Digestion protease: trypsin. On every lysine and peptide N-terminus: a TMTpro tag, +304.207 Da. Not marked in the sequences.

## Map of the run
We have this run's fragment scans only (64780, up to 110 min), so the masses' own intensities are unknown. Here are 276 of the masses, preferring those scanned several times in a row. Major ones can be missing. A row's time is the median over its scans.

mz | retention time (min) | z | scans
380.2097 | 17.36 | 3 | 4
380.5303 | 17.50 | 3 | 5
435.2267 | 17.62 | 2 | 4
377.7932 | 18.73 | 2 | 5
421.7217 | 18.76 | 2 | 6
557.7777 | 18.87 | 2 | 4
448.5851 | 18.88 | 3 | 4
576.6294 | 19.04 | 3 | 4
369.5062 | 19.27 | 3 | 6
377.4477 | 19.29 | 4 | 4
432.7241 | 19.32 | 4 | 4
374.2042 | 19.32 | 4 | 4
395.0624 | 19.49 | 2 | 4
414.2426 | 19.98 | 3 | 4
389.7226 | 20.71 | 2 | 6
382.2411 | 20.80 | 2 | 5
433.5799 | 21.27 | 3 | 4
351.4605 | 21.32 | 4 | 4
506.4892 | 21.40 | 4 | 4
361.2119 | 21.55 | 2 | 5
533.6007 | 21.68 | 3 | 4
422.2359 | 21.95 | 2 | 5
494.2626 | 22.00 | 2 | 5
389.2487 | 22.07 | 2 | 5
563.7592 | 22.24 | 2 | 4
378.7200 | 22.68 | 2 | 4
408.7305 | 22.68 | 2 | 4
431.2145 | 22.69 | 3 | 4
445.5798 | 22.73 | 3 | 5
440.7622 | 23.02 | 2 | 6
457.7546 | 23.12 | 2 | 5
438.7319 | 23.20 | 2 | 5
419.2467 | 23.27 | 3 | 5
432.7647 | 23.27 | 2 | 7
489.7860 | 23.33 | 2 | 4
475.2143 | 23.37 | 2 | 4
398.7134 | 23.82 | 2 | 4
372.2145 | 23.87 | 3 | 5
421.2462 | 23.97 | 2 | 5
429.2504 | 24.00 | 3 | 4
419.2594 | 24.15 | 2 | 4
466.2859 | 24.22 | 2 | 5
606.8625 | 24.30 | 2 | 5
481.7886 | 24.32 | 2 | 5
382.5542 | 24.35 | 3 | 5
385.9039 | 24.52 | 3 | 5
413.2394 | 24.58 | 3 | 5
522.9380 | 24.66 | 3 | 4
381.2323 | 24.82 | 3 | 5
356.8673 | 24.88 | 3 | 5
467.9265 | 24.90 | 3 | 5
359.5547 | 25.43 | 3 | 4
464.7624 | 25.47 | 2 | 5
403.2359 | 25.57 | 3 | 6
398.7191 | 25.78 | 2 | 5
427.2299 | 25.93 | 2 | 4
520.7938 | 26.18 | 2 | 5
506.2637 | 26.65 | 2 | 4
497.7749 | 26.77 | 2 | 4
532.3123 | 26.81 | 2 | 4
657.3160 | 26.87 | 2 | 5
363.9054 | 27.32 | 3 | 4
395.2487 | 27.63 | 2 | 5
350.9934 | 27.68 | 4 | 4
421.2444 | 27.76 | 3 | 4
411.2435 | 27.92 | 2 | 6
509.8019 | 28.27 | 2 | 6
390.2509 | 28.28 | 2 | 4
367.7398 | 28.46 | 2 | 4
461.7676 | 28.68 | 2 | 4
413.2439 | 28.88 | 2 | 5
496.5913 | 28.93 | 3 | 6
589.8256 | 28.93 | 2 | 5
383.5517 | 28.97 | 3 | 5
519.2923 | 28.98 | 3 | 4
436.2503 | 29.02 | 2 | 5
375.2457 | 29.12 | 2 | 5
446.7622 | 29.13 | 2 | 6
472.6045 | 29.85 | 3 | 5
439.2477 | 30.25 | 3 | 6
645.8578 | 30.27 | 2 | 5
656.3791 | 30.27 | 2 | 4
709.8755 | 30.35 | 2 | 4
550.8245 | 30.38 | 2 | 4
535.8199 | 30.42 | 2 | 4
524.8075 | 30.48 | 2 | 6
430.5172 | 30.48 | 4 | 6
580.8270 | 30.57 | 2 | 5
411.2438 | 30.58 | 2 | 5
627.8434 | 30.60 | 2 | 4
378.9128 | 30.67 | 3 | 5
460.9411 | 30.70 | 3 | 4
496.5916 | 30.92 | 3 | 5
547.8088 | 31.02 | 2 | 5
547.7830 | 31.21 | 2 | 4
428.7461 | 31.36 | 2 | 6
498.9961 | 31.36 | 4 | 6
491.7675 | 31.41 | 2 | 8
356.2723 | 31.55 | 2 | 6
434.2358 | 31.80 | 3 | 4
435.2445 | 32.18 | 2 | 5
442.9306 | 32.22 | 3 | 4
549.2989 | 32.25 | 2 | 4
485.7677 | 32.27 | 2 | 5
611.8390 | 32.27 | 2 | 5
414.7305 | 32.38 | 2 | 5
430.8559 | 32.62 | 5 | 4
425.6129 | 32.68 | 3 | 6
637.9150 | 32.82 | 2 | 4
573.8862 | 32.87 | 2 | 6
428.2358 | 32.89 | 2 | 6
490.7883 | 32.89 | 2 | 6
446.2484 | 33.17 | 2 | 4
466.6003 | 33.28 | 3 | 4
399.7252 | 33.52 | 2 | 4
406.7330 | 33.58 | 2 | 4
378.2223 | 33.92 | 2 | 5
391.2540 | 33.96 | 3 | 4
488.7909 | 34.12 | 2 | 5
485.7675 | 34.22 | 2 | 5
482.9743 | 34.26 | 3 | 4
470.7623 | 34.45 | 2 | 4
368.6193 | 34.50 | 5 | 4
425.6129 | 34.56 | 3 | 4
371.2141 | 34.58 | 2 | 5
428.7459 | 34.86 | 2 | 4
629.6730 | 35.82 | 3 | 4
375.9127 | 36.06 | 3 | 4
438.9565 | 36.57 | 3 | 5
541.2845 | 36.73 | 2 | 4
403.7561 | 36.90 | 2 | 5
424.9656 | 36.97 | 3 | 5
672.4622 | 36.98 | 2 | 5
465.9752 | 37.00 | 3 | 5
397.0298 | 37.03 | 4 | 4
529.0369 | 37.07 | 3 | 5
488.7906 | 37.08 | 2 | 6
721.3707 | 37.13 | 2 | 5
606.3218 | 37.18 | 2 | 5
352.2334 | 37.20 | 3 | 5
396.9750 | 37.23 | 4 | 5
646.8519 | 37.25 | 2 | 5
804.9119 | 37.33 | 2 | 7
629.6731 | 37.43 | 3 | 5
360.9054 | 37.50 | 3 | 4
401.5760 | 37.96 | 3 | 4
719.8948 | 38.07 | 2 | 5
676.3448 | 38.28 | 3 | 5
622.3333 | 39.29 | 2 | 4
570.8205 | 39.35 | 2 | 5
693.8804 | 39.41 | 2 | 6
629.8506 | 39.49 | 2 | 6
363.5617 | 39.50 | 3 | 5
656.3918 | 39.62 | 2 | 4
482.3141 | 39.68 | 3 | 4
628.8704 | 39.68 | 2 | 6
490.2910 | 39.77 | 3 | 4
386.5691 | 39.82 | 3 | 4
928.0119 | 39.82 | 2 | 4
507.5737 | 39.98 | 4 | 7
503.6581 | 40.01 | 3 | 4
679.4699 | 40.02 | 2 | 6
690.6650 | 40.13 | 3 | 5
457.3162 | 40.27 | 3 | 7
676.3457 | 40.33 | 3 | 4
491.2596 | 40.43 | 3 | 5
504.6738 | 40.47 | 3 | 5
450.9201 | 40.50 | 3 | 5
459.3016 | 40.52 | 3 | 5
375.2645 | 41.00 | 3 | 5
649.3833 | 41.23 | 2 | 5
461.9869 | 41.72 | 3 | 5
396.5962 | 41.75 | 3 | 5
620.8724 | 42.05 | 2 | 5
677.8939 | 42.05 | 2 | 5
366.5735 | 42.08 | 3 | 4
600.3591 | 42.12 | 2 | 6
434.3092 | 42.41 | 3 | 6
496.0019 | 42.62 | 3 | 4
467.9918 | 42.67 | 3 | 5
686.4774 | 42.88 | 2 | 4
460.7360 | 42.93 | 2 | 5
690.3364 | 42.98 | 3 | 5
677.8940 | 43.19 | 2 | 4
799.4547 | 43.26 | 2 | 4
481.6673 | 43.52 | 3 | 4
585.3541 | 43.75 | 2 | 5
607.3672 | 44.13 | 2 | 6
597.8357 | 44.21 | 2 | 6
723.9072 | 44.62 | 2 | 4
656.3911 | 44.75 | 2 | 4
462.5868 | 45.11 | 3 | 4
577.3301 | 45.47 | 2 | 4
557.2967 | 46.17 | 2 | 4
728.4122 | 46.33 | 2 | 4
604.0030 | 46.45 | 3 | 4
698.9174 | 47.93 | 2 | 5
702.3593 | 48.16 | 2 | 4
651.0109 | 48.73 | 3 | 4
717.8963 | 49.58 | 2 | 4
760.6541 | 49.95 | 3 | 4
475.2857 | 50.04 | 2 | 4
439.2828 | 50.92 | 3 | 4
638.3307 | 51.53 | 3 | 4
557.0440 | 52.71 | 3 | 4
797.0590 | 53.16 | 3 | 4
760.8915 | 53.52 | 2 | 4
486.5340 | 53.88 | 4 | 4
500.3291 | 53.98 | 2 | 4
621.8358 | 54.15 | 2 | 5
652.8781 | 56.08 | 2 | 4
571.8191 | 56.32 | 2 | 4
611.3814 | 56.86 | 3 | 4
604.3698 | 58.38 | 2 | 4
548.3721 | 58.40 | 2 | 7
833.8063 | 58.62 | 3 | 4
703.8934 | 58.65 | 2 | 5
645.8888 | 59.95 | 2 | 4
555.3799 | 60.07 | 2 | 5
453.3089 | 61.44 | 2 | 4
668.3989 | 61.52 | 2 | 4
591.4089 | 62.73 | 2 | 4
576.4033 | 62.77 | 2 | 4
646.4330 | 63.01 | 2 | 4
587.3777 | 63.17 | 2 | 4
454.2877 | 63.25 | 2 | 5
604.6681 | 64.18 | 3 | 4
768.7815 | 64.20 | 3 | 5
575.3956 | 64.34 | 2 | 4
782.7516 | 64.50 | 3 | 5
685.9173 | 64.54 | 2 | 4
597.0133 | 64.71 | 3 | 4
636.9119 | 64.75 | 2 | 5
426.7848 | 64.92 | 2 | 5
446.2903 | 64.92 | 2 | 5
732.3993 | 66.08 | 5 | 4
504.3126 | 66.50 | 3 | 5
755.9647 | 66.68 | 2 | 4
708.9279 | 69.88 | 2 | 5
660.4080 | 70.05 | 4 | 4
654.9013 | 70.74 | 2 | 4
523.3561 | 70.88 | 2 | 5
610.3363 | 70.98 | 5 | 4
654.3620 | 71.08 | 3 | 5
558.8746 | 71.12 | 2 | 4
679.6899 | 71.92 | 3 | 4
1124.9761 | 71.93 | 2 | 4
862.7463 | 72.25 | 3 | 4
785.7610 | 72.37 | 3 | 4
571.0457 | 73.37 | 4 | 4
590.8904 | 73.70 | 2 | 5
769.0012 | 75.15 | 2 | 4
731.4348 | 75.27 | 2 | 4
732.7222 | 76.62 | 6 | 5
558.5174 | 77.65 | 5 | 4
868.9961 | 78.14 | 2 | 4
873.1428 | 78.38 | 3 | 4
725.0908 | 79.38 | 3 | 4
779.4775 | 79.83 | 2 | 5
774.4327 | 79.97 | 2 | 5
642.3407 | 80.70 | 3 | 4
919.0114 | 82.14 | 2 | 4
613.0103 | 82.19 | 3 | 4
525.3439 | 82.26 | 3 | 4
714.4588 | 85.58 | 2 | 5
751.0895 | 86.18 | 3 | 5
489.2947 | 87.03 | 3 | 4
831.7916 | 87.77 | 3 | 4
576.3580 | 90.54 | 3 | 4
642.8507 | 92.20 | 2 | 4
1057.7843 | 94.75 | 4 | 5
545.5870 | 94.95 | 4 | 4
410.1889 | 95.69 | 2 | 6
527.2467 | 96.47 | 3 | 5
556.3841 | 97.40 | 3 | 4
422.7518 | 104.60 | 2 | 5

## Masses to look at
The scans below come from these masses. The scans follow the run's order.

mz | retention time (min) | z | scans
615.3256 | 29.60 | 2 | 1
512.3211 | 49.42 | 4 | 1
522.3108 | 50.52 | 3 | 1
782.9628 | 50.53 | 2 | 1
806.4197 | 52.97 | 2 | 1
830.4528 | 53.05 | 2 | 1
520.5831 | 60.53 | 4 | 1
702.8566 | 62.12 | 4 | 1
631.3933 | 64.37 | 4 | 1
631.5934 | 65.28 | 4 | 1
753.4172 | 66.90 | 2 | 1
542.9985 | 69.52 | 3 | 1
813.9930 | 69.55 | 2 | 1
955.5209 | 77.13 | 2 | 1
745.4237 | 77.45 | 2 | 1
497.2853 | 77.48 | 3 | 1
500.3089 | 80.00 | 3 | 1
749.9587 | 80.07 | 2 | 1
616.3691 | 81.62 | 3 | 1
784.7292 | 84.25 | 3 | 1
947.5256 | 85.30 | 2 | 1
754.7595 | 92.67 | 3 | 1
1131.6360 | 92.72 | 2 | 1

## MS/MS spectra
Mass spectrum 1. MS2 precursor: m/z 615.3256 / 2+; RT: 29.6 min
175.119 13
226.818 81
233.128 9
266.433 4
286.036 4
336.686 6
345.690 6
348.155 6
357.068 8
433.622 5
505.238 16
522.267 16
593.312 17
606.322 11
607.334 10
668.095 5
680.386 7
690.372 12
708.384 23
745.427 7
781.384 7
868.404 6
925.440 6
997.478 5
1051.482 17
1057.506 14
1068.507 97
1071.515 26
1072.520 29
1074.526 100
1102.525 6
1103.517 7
Plausible peptides:
#1 GSGTTPYSR	confident
Marked peaks: 175.119 y1; 522.267 y4; 781.384 y7; 868.404 y8; 607.334 b4; 708.384 b5; 505.238 y4-17; 690.372 b5-18; 680.386 a5; 606.322 prec-18(2+)

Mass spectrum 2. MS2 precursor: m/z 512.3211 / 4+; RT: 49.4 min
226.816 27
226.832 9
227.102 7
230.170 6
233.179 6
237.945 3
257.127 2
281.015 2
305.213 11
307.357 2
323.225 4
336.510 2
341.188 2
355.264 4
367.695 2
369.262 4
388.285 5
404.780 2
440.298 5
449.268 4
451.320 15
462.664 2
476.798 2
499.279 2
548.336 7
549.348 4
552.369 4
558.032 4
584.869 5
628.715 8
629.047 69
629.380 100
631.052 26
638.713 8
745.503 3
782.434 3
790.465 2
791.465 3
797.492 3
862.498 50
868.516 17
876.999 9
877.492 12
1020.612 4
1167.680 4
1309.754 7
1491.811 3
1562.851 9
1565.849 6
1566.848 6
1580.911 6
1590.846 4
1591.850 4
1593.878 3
Plausible peptides:
#1 KAAFAAAKAER	probable
Marked peaks: 1020.612 y7; 1167.680 y8; 1309.754 y10; 369.262 b1(2+); 404.780 b2(2+); 440.298 b3(2+); 549.348 b5(2+); 584.869 b6(2+); 558.032 b8(3+); 305.213 tag ion

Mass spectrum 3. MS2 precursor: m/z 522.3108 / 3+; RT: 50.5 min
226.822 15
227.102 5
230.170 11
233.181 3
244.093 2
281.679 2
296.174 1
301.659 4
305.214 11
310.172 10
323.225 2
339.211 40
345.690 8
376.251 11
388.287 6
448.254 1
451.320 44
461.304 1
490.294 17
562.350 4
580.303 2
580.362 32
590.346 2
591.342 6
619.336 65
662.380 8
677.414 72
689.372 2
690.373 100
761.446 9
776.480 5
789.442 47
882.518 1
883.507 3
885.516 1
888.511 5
Plausible peptides:
#1 ANEAVVPEK	confident
Marked peaks: 451.320 y1; 580.362 y2; 677.414 y3; 339.211 y3(2+); 776.480 y4; 376.251 b1; 490.294 b2; 619.336 b3; 690.373 b4; 789.442 b5; 888.511 b6; 562.350 y2-18; 281.679 y2-18(2+); 591.342 a3; 662.380 a4; 761.446 a5; 227.102 internal-PE; 244.093 internal-NE; 305.214 tag ion

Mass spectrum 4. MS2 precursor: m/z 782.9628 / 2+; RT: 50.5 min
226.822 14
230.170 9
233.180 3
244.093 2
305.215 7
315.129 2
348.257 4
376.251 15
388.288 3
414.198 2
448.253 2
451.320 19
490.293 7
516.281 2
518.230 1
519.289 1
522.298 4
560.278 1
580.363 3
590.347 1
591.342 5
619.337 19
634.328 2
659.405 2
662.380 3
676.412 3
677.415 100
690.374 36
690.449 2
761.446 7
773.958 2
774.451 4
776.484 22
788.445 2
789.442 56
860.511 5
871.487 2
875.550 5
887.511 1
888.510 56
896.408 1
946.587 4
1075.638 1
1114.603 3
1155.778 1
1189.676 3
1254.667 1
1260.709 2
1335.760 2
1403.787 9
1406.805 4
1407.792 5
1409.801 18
Same neutral mass as scan 3, in a different charge state and at about the same time. The peaks in common include that scan's b3, b4, b5, b6, y1, y2, y3 and y4.
Plausible peptides:
#1 ANEAVVPEK	confident
Marked peaks: 451.320 y1; 580.363 y2; 677.415 y3; 776.484 y4; 875.550 y5; 946.587 y6; 1075.638 y7; 1189.676 y8; 376.251 b1; 490.293 b2; 619.337 b3; 690.374 b4; 789.442 b5; 888.510 b6; 1114.603 b8; 659.405 y3-18; 871.487 b6-17; 348.257 a1; 591.342 a3; 662.380 a4; 761.446 a5; 860.511 a6; 773.958 prec-18(2+); 774.451 prec-17(2+); 244.093 internal-NE; 315.129 internal-NEA; 414.198 internal-NEAV; 305.215 tag ion

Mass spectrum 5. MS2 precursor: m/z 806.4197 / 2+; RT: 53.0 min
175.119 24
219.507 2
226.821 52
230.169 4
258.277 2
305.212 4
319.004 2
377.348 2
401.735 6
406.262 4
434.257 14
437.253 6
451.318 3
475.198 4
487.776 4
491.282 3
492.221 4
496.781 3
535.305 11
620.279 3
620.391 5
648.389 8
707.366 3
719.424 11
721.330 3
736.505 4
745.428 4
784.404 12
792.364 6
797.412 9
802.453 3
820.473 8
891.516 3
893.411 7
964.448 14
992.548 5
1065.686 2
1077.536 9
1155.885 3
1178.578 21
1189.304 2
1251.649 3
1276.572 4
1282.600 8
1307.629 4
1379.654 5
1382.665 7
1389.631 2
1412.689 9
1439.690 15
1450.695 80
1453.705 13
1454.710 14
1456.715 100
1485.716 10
Plausible peptides:
#1 ETIATATQMADR	confident
Marked peaks: 175.119 y1; 492.221 y4; 620.279 y5; 721.330 y6; 792.364 y7; 893.411 y8; 964.448 y9; 1077.536 y10; 1178.578 y11; 434.257 b1; 535.305 b2; 648.389 b3; 719.424 b4; 820.473 b5; 891.516 b6; 992.548 b7; 1251.649 b9; 475.198 y4-17; 802.453 b5-18; 406.262 a1; 620.391 a3; 797.412 prec-18(2+); 305.212 tag ion

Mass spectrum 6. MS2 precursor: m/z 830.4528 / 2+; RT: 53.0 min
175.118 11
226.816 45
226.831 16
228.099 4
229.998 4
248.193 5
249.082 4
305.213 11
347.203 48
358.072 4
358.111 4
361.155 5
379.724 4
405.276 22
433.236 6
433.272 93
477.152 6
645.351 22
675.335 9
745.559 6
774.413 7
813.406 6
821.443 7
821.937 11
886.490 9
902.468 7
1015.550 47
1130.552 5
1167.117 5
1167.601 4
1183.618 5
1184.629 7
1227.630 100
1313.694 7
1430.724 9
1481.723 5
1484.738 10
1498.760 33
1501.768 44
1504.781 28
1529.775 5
Plausible peptides:
#1 QPDIQVNVDATR	confident
Marked peaks: 175.118 y1; 347.203 y3; 675.335 y6; 774.413 y7; 902.468 y8; 1015.550 y9; 1227.630 y11; 433.272 b1; 645.351 b3; 886.490 b5; 1313.694 b9; 405.276 a1; 821.443 prec-18(2+); 821.937 prec-17(2+); 305.213 tag ion

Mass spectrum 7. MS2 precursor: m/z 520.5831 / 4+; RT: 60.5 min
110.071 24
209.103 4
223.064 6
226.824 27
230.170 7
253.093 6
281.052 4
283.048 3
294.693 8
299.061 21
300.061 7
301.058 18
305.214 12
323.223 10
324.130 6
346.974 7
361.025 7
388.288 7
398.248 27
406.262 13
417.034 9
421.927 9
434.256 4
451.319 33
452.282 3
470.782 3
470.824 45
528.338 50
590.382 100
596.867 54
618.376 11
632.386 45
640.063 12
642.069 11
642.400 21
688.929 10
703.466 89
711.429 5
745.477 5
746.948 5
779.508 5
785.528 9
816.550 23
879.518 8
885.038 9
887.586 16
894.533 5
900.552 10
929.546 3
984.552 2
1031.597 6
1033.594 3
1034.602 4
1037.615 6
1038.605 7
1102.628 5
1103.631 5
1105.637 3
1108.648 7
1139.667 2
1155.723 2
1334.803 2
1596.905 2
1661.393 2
Plausible peptides:
#1 TLALIAHDGKK	confident
Marked peaks: 451.319 y1; 470.824 y3(2+); 528.338 y4(2+); 596.867 y5(2+); 398.248 y5(3+); 632.386 y6(2+); 421.927 y6(3+); 688.929 y7(2+); 745.477 y8(2+); 406.262 b1; 590.382 b3; 703.466 b4; 816.550 b5; 887.586 b6; 1139.667 b8; 209.103 internal-AH; 253.093 internal-HD; 324.130 internal-AHD; 110.071 Imm-H; 305.214 tag ion

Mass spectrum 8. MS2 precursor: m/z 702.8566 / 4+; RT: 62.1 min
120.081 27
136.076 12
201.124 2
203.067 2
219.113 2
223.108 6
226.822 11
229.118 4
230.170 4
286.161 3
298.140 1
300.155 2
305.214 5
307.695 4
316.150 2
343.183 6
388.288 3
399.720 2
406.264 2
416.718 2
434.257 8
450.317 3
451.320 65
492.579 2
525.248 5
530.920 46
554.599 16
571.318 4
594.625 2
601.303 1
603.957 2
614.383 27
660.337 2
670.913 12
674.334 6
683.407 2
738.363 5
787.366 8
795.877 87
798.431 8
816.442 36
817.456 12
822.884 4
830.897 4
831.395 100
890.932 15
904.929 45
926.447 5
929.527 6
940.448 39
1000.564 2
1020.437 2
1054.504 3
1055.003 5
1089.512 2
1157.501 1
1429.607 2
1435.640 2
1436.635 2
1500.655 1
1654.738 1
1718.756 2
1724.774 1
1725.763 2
Plausible peptides:
#1 EHNFTREEQDAFAIDSYK	confident
Marked peaks: 451.320 y1; 614.383 y2; 307.695 y2(2+); 816.442 y4; 929.527 y5; 1000.564 y6; 434.257 b1; 571.318 b2; 286.161 b2(2+); 343.183 b3(2+); 416.718 b4(2+); 674.334 b8(2+); 738.363 b9(2+); 492.579 b9(3+); 795.877 b10(2+); 530.920 b10(3+); 831.395 b11(2+); 554.599 b11(3+); 904.929 b12(2+); 940.448 b13(2+); 1054.504 b15(2+); 683.407 y3-18; 798.431 y4-18; 399.720 y4-18(2+); 601.303 b7-17(2+); 787.366 b10-17(2+); 822.884 b11-17(2+); 1089.512 b16-17(2+); 406.264 a1; 201.124 internal-ID-28; 203.067 internal-DS; 219.113 internal-AF; 229.118 internal-ID; 298.140 internal-IDS-18; 300.155 internal-AID; 316.150 internal-IDS; 120.081 Imm-F; 136.076 Imm-Y; 305.214 tag ion; 1055.003 b15(2+) 13C

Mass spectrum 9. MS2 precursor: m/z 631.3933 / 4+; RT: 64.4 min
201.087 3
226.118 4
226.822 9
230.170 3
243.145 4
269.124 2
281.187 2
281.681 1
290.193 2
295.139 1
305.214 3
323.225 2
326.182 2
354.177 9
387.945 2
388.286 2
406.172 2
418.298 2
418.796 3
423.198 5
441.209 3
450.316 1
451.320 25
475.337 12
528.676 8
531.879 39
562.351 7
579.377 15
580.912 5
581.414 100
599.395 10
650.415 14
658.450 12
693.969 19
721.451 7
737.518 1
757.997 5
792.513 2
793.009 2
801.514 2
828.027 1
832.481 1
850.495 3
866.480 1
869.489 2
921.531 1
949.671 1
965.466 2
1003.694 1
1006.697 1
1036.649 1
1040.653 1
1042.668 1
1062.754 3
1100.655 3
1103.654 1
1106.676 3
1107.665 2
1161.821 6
Plausible peptides:
#1 KVILVPGAQSAEAAQK	confident
Marked peaks: 451.320 y1; 579.377 y2; 290.193 y2(2+); 650.415 y3; 721.451 y4; 850.495 y5; 921.531 y6; 737.518 b1; 418.796 b2(2+); 949.671 b3; 475.337 b3(2+); 1062.754 b4; 531.879 b4(2+); 1161.821 b5; 581.414 b5(2+); 658.450 b7(2+); 693.969 b8(2+); 757.997 b9(2+); 801.514 b10(2+); 562.351 y2-17; 281.681 y2-17(2+); 832.481 y5-18; 792.513 b10-18(2+); 828.027 b11-18(2+); 201.087 internal-AE; 226.118 internal-PGA; 354.177 internal-PGAQ; 441.209 internal-PGAQS; 305.214 tag ion; 793.009 b10-18(2+) 13C

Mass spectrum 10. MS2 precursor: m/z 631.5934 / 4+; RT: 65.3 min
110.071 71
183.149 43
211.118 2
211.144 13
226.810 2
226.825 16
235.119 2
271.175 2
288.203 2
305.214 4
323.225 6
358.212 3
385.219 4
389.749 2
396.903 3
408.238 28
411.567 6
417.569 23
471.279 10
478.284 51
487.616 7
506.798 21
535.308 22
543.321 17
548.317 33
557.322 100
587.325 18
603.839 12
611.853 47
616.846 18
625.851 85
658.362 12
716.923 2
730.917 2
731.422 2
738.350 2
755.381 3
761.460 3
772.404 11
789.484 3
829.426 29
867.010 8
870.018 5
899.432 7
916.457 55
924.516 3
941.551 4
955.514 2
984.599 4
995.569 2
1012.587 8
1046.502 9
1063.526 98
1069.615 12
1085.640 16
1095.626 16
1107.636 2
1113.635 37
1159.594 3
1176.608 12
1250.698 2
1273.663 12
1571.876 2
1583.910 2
Plausible peptides:
#1 RVFAYATHPIFSGNAANNLR	confident
Marked peaks: 288.203 y2; 587.325 y5; 658.362 y6; 772.404 y7; 829.426 y8; 916.457 y9; 1063.526 y10; 1176.608 y11; 1273.663 y12; 389.749 b4(2+); 941.551 b5; 471.279 b5(2+); 1012.587 b6; 506.798 b6(2+); 1113.635 b7; 557.322 b7(2+); 1250.698 b8; 625.851 b8(2+); 417.569 b8(3+); 730.917 b10(2+); 487.616 b10(3+); 271.175 y2-17; 385.219 y3-17; 755.381 y7-17; 899.432 y9-17; 1046.502 y10-17; 761.460 b4-17; 924.516 b5-17; 995.569 b6-17; 1095.626 b7-18; 548.317 b7-18(2+); 616.846 b8-18(2+); 984.599 a6; 1085.640 a7; 183.149 internal-PI-28; 211.144 internal-PI; 235.119 internal-HP; 358.212 internal-PIF; 110.071 Imm-H; 305.214 tag ion; 731.422 b10(2+) 13C

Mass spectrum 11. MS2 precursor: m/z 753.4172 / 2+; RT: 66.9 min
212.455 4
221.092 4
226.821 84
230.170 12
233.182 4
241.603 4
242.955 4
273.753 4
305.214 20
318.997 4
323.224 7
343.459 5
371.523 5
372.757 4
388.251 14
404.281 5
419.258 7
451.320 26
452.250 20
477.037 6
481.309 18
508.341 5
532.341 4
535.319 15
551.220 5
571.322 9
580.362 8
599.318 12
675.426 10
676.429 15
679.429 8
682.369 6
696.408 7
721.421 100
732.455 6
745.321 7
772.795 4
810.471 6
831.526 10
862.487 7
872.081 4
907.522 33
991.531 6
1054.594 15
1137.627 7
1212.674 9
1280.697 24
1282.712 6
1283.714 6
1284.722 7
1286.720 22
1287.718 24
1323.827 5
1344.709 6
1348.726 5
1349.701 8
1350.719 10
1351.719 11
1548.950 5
Plausible peptides:
#1 M(ox)FPMVEK	confident
Marked peaks: 451.320 y1; 580.362 y2; 679.429 y3; 810.471 y4; 907.522 y5; 1054.594 y6; 452.250 b1; 599.318 b2; 535.319 b2-64; 862.487 b5-64; 991.531 b6-64; 571.322 a2; 721.421 prec-64(2+); 305.214 tag ion

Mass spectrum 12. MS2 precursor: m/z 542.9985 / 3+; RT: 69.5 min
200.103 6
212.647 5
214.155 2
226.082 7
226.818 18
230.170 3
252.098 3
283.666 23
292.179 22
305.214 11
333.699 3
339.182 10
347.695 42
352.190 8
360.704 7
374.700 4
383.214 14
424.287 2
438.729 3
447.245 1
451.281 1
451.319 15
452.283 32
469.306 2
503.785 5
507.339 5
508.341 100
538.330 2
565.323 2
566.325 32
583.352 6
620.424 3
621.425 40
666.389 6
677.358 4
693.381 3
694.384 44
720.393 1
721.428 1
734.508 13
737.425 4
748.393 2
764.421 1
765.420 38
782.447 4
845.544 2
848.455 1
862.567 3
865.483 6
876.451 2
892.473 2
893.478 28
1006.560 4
Plausible peptides:
#1 FNQAQLLGK	confident
Marked peaks: 451.319 y1; 508.341 y2; 621.425 y3; 734.508 y4; 862.567 y5; 452.283 b1; 566.325 b2; 694.384 b3; 765.420 b4; 893.478 b5; 1006.560 b6; 845.544 y5-17; 677.358 b3-17; 748.393 b4-17; 876.451 b5-17; 424.287 a1; 538.330 a2; 666.389 a3; 737.425 a4; 865.483 a5; 200.103 internal-QA; 305.214 tag ion

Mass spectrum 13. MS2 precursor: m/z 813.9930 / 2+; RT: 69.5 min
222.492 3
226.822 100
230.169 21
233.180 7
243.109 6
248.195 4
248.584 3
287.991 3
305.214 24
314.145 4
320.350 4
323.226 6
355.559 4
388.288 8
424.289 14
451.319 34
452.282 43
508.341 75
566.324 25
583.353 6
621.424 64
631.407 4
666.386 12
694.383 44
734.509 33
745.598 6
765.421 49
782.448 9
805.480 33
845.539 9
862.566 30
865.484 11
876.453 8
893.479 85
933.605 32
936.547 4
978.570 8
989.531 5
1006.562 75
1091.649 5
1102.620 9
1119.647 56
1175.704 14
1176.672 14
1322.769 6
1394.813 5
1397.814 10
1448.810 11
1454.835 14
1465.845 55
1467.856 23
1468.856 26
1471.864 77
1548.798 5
The same neutral mass as scan 12, in a different charge state and at about the same time. Shared peaks include scan 12's b4, b5, b6, y1, y2, y3, y4 and y5.
Plausible peptides:
#1 FNQAQLLGK	confident
Marked peaks: 451.319 y1; 508.341 y2; 621.424 y3; 734.509 y4; 862.566 y5; 933.605 y6; 1175.704 y8; 452.282 b1; 566.324 b2; 694.383 b3; 765.421 b4; 893.479 b5; 1006.562 b6; 1119.647 b7; 1176.672 b8; 845.539 y5-17; 876.453 b5-17; 989.531 b6-17; 1102.620 b7-17; 424.289 a1; 666.386 a3; 865.484 a5; 978.570 a6; 1091.649 a7; 805.480 prec-17(2+); 243.109 internal-NQ; 314.145 internal-NQA; 305.214 tag ion

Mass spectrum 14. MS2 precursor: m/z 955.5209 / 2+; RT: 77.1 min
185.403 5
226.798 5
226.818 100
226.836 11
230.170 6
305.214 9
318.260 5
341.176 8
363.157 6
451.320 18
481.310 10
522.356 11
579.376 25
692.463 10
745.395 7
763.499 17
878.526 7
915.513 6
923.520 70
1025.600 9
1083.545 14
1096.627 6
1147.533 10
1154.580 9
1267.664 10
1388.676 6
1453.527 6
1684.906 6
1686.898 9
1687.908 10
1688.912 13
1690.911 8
Plausible peptides:
#1 M(ox)FNTAFDALGAK	confident
Marked peaks: 451.320 y1; 522.356 y2; 579.376 y3; 692.463 y4; 763.499 y5; 878.526 y6; 1025.600 y7; 1096.627 y8; 1147.533 b7; 1388.676 b10; 1083.545 b7-64; 1154.580 b8-64; 1267.664 b9-64; 923.520 prec-64(2+); 305.214 tag ion

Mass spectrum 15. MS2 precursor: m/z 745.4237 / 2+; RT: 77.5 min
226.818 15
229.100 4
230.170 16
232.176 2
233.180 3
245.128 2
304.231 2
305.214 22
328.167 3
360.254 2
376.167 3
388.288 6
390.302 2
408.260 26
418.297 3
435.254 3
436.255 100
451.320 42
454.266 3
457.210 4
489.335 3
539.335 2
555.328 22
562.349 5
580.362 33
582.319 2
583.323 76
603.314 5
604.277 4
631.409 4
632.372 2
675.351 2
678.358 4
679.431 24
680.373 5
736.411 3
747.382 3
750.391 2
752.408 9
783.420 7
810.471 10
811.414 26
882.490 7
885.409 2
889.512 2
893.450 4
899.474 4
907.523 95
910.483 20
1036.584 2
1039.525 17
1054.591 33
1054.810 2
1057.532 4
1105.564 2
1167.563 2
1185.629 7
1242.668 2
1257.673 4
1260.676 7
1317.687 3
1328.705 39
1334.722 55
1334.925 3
Relative to scan 11, the neutral mass is about 15.99 Da lighter. The peaks in common include that scan's y1, y2, y3, y4, y5 and y6. Moved by the same mass: that scan's b1 to 436.255, b2 to 583.323.
Plausible peptides:
#1 MFPMVEK	confident
Marked peaks: 451.320 y1; 580.362 y2; 679.431 y3; 810.471 y4; 907.523 y5; 454.266 y5(2+); 1054.591 y6; 436.255 b1; 583.323 b2; 680.373 b3; 811.414 b4; 910.483 b5; 1039.525 b6; 562.349 y2-18; 889.512 y5-18; 1036.584 y6-18; 408.260 a1; 555.328 a2; 783.420 a4; 882.490 a5; 736.411 prec-18(2+); 229.100 internal-PM; 245.128 internal-FP; 328.167 internal-PMV; 376.167 internal-FPM; 457.210 internal-PMVE; 305.214 tag ion

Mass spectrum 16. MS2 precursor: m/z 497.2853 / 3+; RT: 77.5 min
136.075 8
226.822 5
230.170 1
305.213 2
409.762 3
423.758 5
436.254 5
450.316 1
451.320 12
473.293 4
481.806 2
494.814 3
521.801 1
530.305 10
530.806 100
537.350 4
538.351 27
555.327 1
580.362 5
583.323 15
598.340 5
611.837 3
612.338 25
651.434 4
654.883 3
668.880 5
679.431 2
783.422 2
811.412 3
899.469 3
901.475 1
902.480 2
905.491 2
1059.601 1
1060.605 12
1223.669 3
The same neutral mass as scan 15, in a different charge state and at about the same time. Recurring here: scan 15's b1, b2, b4, y1, y2 and y3.
Plausible peptides:
#1 MFPMVEK	confident
Marked peaks: 451.320 y1; 580.362 y2; 679.431 y3; 436.254 b1; 583.323 b2; 811.412 b4; 555.327 a2; 783.422 a4; 305.213 tag ion

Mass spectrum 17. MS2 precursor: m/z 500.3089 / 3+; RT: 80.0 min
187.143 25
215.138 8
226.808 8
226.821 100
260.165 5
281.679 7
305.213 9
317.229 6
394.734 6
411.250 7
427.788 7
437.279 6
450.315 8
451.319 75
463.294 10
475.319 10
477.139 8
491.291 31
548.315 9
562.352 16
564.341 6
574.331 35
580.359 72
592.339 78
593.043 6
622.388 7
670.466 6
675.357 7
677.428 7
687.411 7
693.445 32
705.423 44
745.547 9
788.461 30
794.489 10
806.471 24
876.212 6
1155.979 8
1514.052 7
Plausible peptides:
#1 WTLTLEK	confident
Marked peaks: 451.319 y1; 580.359 y2; 693.445 y3; 794.489 y4; 491.291 b1; 592.339 b2; 705.423 b3; 806.471 b4; 562.352 y2-18; 281.679 y2-18(2+); 574.331 b2-18; 687.411 b3-18; 788.461 b4-18; 463.294 a1; 564.341 a2; 677.428 a3; 187.143 internal-TL-28; 215.138 internal-TL; 305.213 tag ion

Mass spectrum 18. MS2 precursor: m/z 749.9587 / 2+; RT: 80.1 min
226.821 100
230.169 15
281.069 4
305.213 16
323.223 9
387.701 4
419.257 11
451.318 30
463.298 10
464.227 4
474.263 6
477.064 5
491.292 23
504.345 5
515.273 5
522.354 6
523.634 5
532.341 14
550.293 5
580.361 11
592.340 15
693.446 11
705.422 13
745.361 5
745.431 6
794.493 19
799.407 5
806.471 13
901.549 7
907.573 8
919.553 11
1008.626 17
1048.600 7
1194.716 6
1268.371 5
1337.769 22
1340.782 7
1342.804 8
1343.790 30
The same neutral mass as scan 17, in a different charge state and at about the same time. Recurring here: that scan's b1, b2, b3, b4, y1, y2, y3 and y4.
Plausible peptides:
#1 WTLTLEK	confident
Marked peaks: 451.318 y1; 580.361 y2; 693.446 y3; 794.493 y4; 907.573 y5; 1008.626 y6; 491.292 b1; 592.340 b2; 705.422 b3; 806.471 b4; 919.553 b5; 1048.600 b6; 901.549 b5-18; 463.298 a1; 305.213 tag ion

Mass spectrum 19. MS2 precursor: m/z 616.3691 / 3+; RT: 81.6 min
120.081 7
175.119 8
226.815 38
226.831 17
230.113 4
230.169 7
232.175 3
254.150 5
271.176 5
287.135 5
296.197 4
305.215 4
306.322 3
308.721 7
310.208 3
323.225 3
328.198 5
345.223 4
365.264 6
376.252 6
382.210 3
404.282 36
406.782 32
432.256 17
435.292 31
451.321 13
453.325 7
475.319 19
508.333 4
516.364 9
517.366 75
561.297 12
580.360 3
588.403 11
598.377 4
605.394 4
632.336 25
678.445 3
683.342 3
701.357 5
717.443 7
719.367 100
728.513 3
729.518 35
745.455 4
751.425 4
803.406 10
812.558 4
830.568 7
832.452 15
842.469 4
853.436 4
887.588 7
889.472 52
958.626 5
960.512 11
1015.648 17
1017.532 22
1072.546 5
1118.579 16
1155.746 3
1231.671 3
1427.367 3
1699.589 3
Plausible peptides:
#1 VLVLTGAGISAESGIR	confident
Marked peaks: 175.119 y1; 345.223 y3; 432.256 y4; 561.297 y5; 632.336 y6; 719.367 y7; 832.452 y8; 889.472 y9; 960.512 y10; 1017.532 y11; 1118.579 y12; 1231.671 y13; 404.282 b1; 517.366 b2; 729.518 b4; 830.568 b5; 887.588 b6; 958.626 b7; 1015.648 b8; 271.176 y2-17; 328.198 y3-17; 701.357 y7-18; 812.558 b5-18; 230.113 internal-TGA; 287.135 internal-TGAG; 305.215 tag ion

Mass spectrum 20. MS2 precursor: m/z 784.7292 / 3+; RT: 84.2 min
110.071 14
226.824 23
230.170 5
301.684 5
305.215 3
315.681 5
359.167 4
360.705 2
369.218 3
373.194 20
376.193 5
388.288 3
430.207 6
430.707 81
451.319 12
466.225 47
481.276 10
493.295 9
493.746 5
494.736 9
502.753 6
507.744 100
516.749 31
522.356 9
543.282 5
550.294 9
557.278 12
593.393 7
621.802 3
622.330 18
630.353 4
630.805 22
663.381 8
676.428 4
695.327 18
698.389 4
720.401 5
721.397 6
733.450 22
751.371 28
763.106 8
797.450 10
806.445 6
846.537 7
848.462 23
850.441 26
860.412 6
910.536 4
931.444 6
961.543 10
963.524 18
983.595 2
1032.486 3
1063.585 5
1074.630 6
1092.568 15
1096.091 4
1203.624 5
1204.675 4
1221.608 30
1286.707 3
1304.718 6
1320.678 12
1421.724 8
Plausible peptides:
#1 TSHDDATVEELVEFVNSR	confident
Marked peaks: 376.193 y3; 622.330 y5; 751.371 y6; 850.441 y7; 963.524 y8; 1092.568 y9; 1221.608 y10; 1320.678 y11; 1421.724 y12; 493.295 b2; 630.353 b3; 315.681 b3(2+); 373.194 b4(2+); 860.412 b5; 430.707 b5(2+); 931.444 b6; 466.225 b6(2+); 1032.486 b7; 516.749 b7(2+); 630.805 b9(2+); 695.327 b10(2+); 359.167 y3-17; 507.744 b7-18(2+); 557.278 b8-18(2+); 621.802 b9-18(2+); 110.071 Imm-H; 305.215 tag ion
Further peaks fit a co-eluting peptide: MNIGQILETHLGM(ox)AAK (3+), giving 451.319 y1; 522.356 y2; 550.294 b2; 593.393 y3; 663.381 b3; 720.401 b4; 797.450 y5; 848.462 b5; 910.536 y6; 961.543 b6; 1074.630 b7; 1304.718 b9

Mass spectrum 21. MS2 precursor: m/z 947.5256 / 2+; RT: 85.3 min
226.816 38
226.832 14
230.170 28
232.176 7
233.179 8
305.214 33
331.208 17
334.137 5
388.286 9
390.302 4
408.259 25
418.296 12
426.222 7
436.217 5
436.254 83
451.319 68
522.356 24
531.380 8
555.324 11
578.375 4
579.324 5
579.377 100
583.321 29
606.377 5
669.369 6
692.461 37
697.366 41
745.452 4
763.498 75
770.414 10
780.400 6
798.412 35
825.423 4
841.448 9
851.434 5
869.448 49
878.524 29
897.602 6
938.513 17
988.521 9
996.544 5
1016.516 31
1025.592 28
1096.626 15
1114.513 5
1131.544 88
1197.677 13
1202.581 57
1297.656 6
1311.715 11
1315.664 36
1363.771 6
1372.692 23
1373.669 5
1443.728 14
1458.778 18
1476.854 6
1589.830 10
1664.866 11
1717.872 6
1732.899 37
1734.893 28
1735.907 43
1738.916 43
Against scan 14, the neutral mass is about 15.99 Da lighter. The peaks in common include that scan's y1, y2, y3, y4, y5, y6, y7 and y8. Shifted by that mass: scan 14's b7 to 1131.544, b10 to 1372.692.
Plausible peptides:
#1 MFNTAFDALGAK	confident
Marked peaks: 451.319 y1; 522.356 y2; 579.377 y3; 692.461 y4; 763.498 y5; 878.524 y6; 1025.592 y7; 1096.626 y8; 1197.677 y9; 1311.715 y10; 1458.778 y11; 436.254 b1; 583.321 b2; 697.366 b3; 798.412 b4; 869.448 b5; 1016.516 b6; 1131.544 b7; 1202.581 b8; 1315.664 b9; 1372.692 b10; 1443.728 b11; 780.400 b4-18; 851.434 b5-18; 1114.513 b7-17; 1297.656 b9-18; 408.259 a1; 555.324 a2; 669.369 a3; 770.414 a4; 988.521 a6; 938.513 prec-18(2+); 334.137 internal-AFD; 305.214 tag ion

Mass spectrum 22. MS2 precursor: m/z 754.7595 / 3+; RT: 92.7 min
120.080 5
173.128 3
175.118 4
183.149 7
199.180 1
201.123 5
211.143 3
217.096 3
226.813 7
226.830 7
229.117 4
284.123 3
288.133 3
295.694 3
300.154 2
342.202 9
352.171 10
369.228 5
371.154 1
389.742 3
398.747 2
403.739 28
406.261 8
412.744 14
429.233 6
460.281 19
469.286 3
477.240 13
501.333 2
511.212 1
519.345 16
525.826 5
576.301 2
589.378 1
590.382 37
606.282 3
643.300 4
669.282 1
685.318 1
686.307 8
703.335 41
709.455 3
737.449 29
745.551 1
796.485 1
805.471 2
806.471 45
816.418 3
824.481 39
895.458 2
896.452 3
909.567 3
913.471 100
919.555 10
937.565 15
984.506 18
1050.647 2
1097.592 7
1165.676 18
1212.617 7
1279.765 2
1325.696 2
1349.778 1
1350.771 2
Plausible peptides:
#1 TIAFSLLDLAPIPEGSSAR	confident
Marked peaks: 175.118 y1; 477.240 y5; 606.282 y6; 703.335 y7; 352.171 y7(2+); 816.418 y8; 913.471 y9; 984.506 y10; 1097.592 y11; 1212.617 y12; 1325.696 y13; 406.261 b1; 519.345 b2; 590.382 b3; 737.449 b4; 824.481 b5; 937.565 b6; 1050.647 b7; 1165.676 b8; 685.318 y7-18; 686.307 y7-17; 895.458 y9-18; 896.452 y9-17; 501.333 b2-18; 806.471 b5-18; 919.555 b6-18; 709.455 a4; 796.485 a5; 909.567 a6; 173.128 internal-SL-28; 183.149 internal-PI-28; 201.123 internal-SL; 211.143 internal-PI; 229.117 internal-LD; 284.123 internal-PEG; 300.154 internal-DLA; 342.202 internal-LLD; 371.154 internal-PEGS; 429.233 internal-SLLD; 120.080 Imm-F

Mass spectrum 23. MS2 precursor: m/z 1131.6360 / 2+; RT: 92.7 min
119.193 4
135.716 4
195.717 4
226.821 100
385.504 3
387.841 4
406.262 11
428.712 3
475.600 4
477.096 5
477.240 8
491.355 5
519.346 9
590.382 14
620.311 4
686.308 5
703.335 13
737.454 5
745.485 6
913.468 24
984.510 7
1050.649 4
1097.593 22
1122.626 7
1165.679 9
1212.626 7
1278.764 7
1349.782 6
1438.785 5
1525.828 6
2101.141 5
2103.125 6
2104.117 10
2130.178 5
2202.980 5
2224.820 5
Same neutral mass as scan 22, in a different charge state and at about the same time. Recurring here: that scan's b7, b8, y5, y7, y9, y10, y11 and y12.
Plausible peptides:
#1 TIAFSLLDLAPIPEGSSAR	confident
Marked peaks: 477.240 y5; 703.335 y7; 913.468 y9; 984.510 y10; 1097.593 y11; 1212.626 y12; 1438.785 y14; 1525.828 y15; 406.262 b1; 519.346 b2; 590.382 b3; 737.454 b4; 1050.649 b7; 1165.679 b8; 1278.764 b9; 686.308 y7-17; 491.355 a2; 1122.626 prec-18(2+)

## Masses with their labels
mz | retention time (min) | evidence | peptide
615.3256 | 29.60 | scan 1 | GSGTTPYSR
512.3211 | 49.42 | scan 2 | KAAFAAAKAER
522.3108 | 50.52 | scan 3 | ANEAVVPEK
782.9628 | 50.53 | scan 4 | ANEAVVPEK
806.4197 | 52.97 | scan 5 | ETIATATQMADR
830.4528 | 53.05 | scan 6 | QPDIQVNVDATR
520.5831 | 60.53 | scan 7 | TLALIAHDGKK
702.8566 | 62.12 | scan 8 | EHNFTREEQDAFAIDSYK
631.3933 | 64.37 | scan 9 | KVILVPGAQSAEAAQK
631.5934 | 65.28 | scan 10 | RVFAYATHPIFSGNAANNLR
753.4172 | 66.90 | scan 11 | M(ox)FPMVEK
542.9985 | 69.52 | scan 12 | FNQAQLLGK
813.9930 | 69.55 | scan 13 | FNQAQLLGK
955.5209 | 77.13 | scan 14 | M(ox)FNTAFDALGAK
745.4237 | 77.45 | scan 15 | MFPMVEK
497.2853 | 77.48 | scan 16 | MFPMVEK
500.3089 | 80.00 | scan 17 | WTLTLEK
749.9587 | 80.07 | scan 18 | WTLTLEK
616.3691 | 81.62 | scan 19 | VLVLTGAGISAESGIR
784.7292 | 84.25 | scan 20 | TSHDDATVEELVEFVNSR
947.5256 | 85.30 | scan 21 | MFNTAFDALGAK
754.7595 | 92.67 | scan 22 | TIAFSLLDLAPIPEGSSAR
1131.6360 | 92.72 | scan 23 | TIAFSLLDLAPIPEGSSAR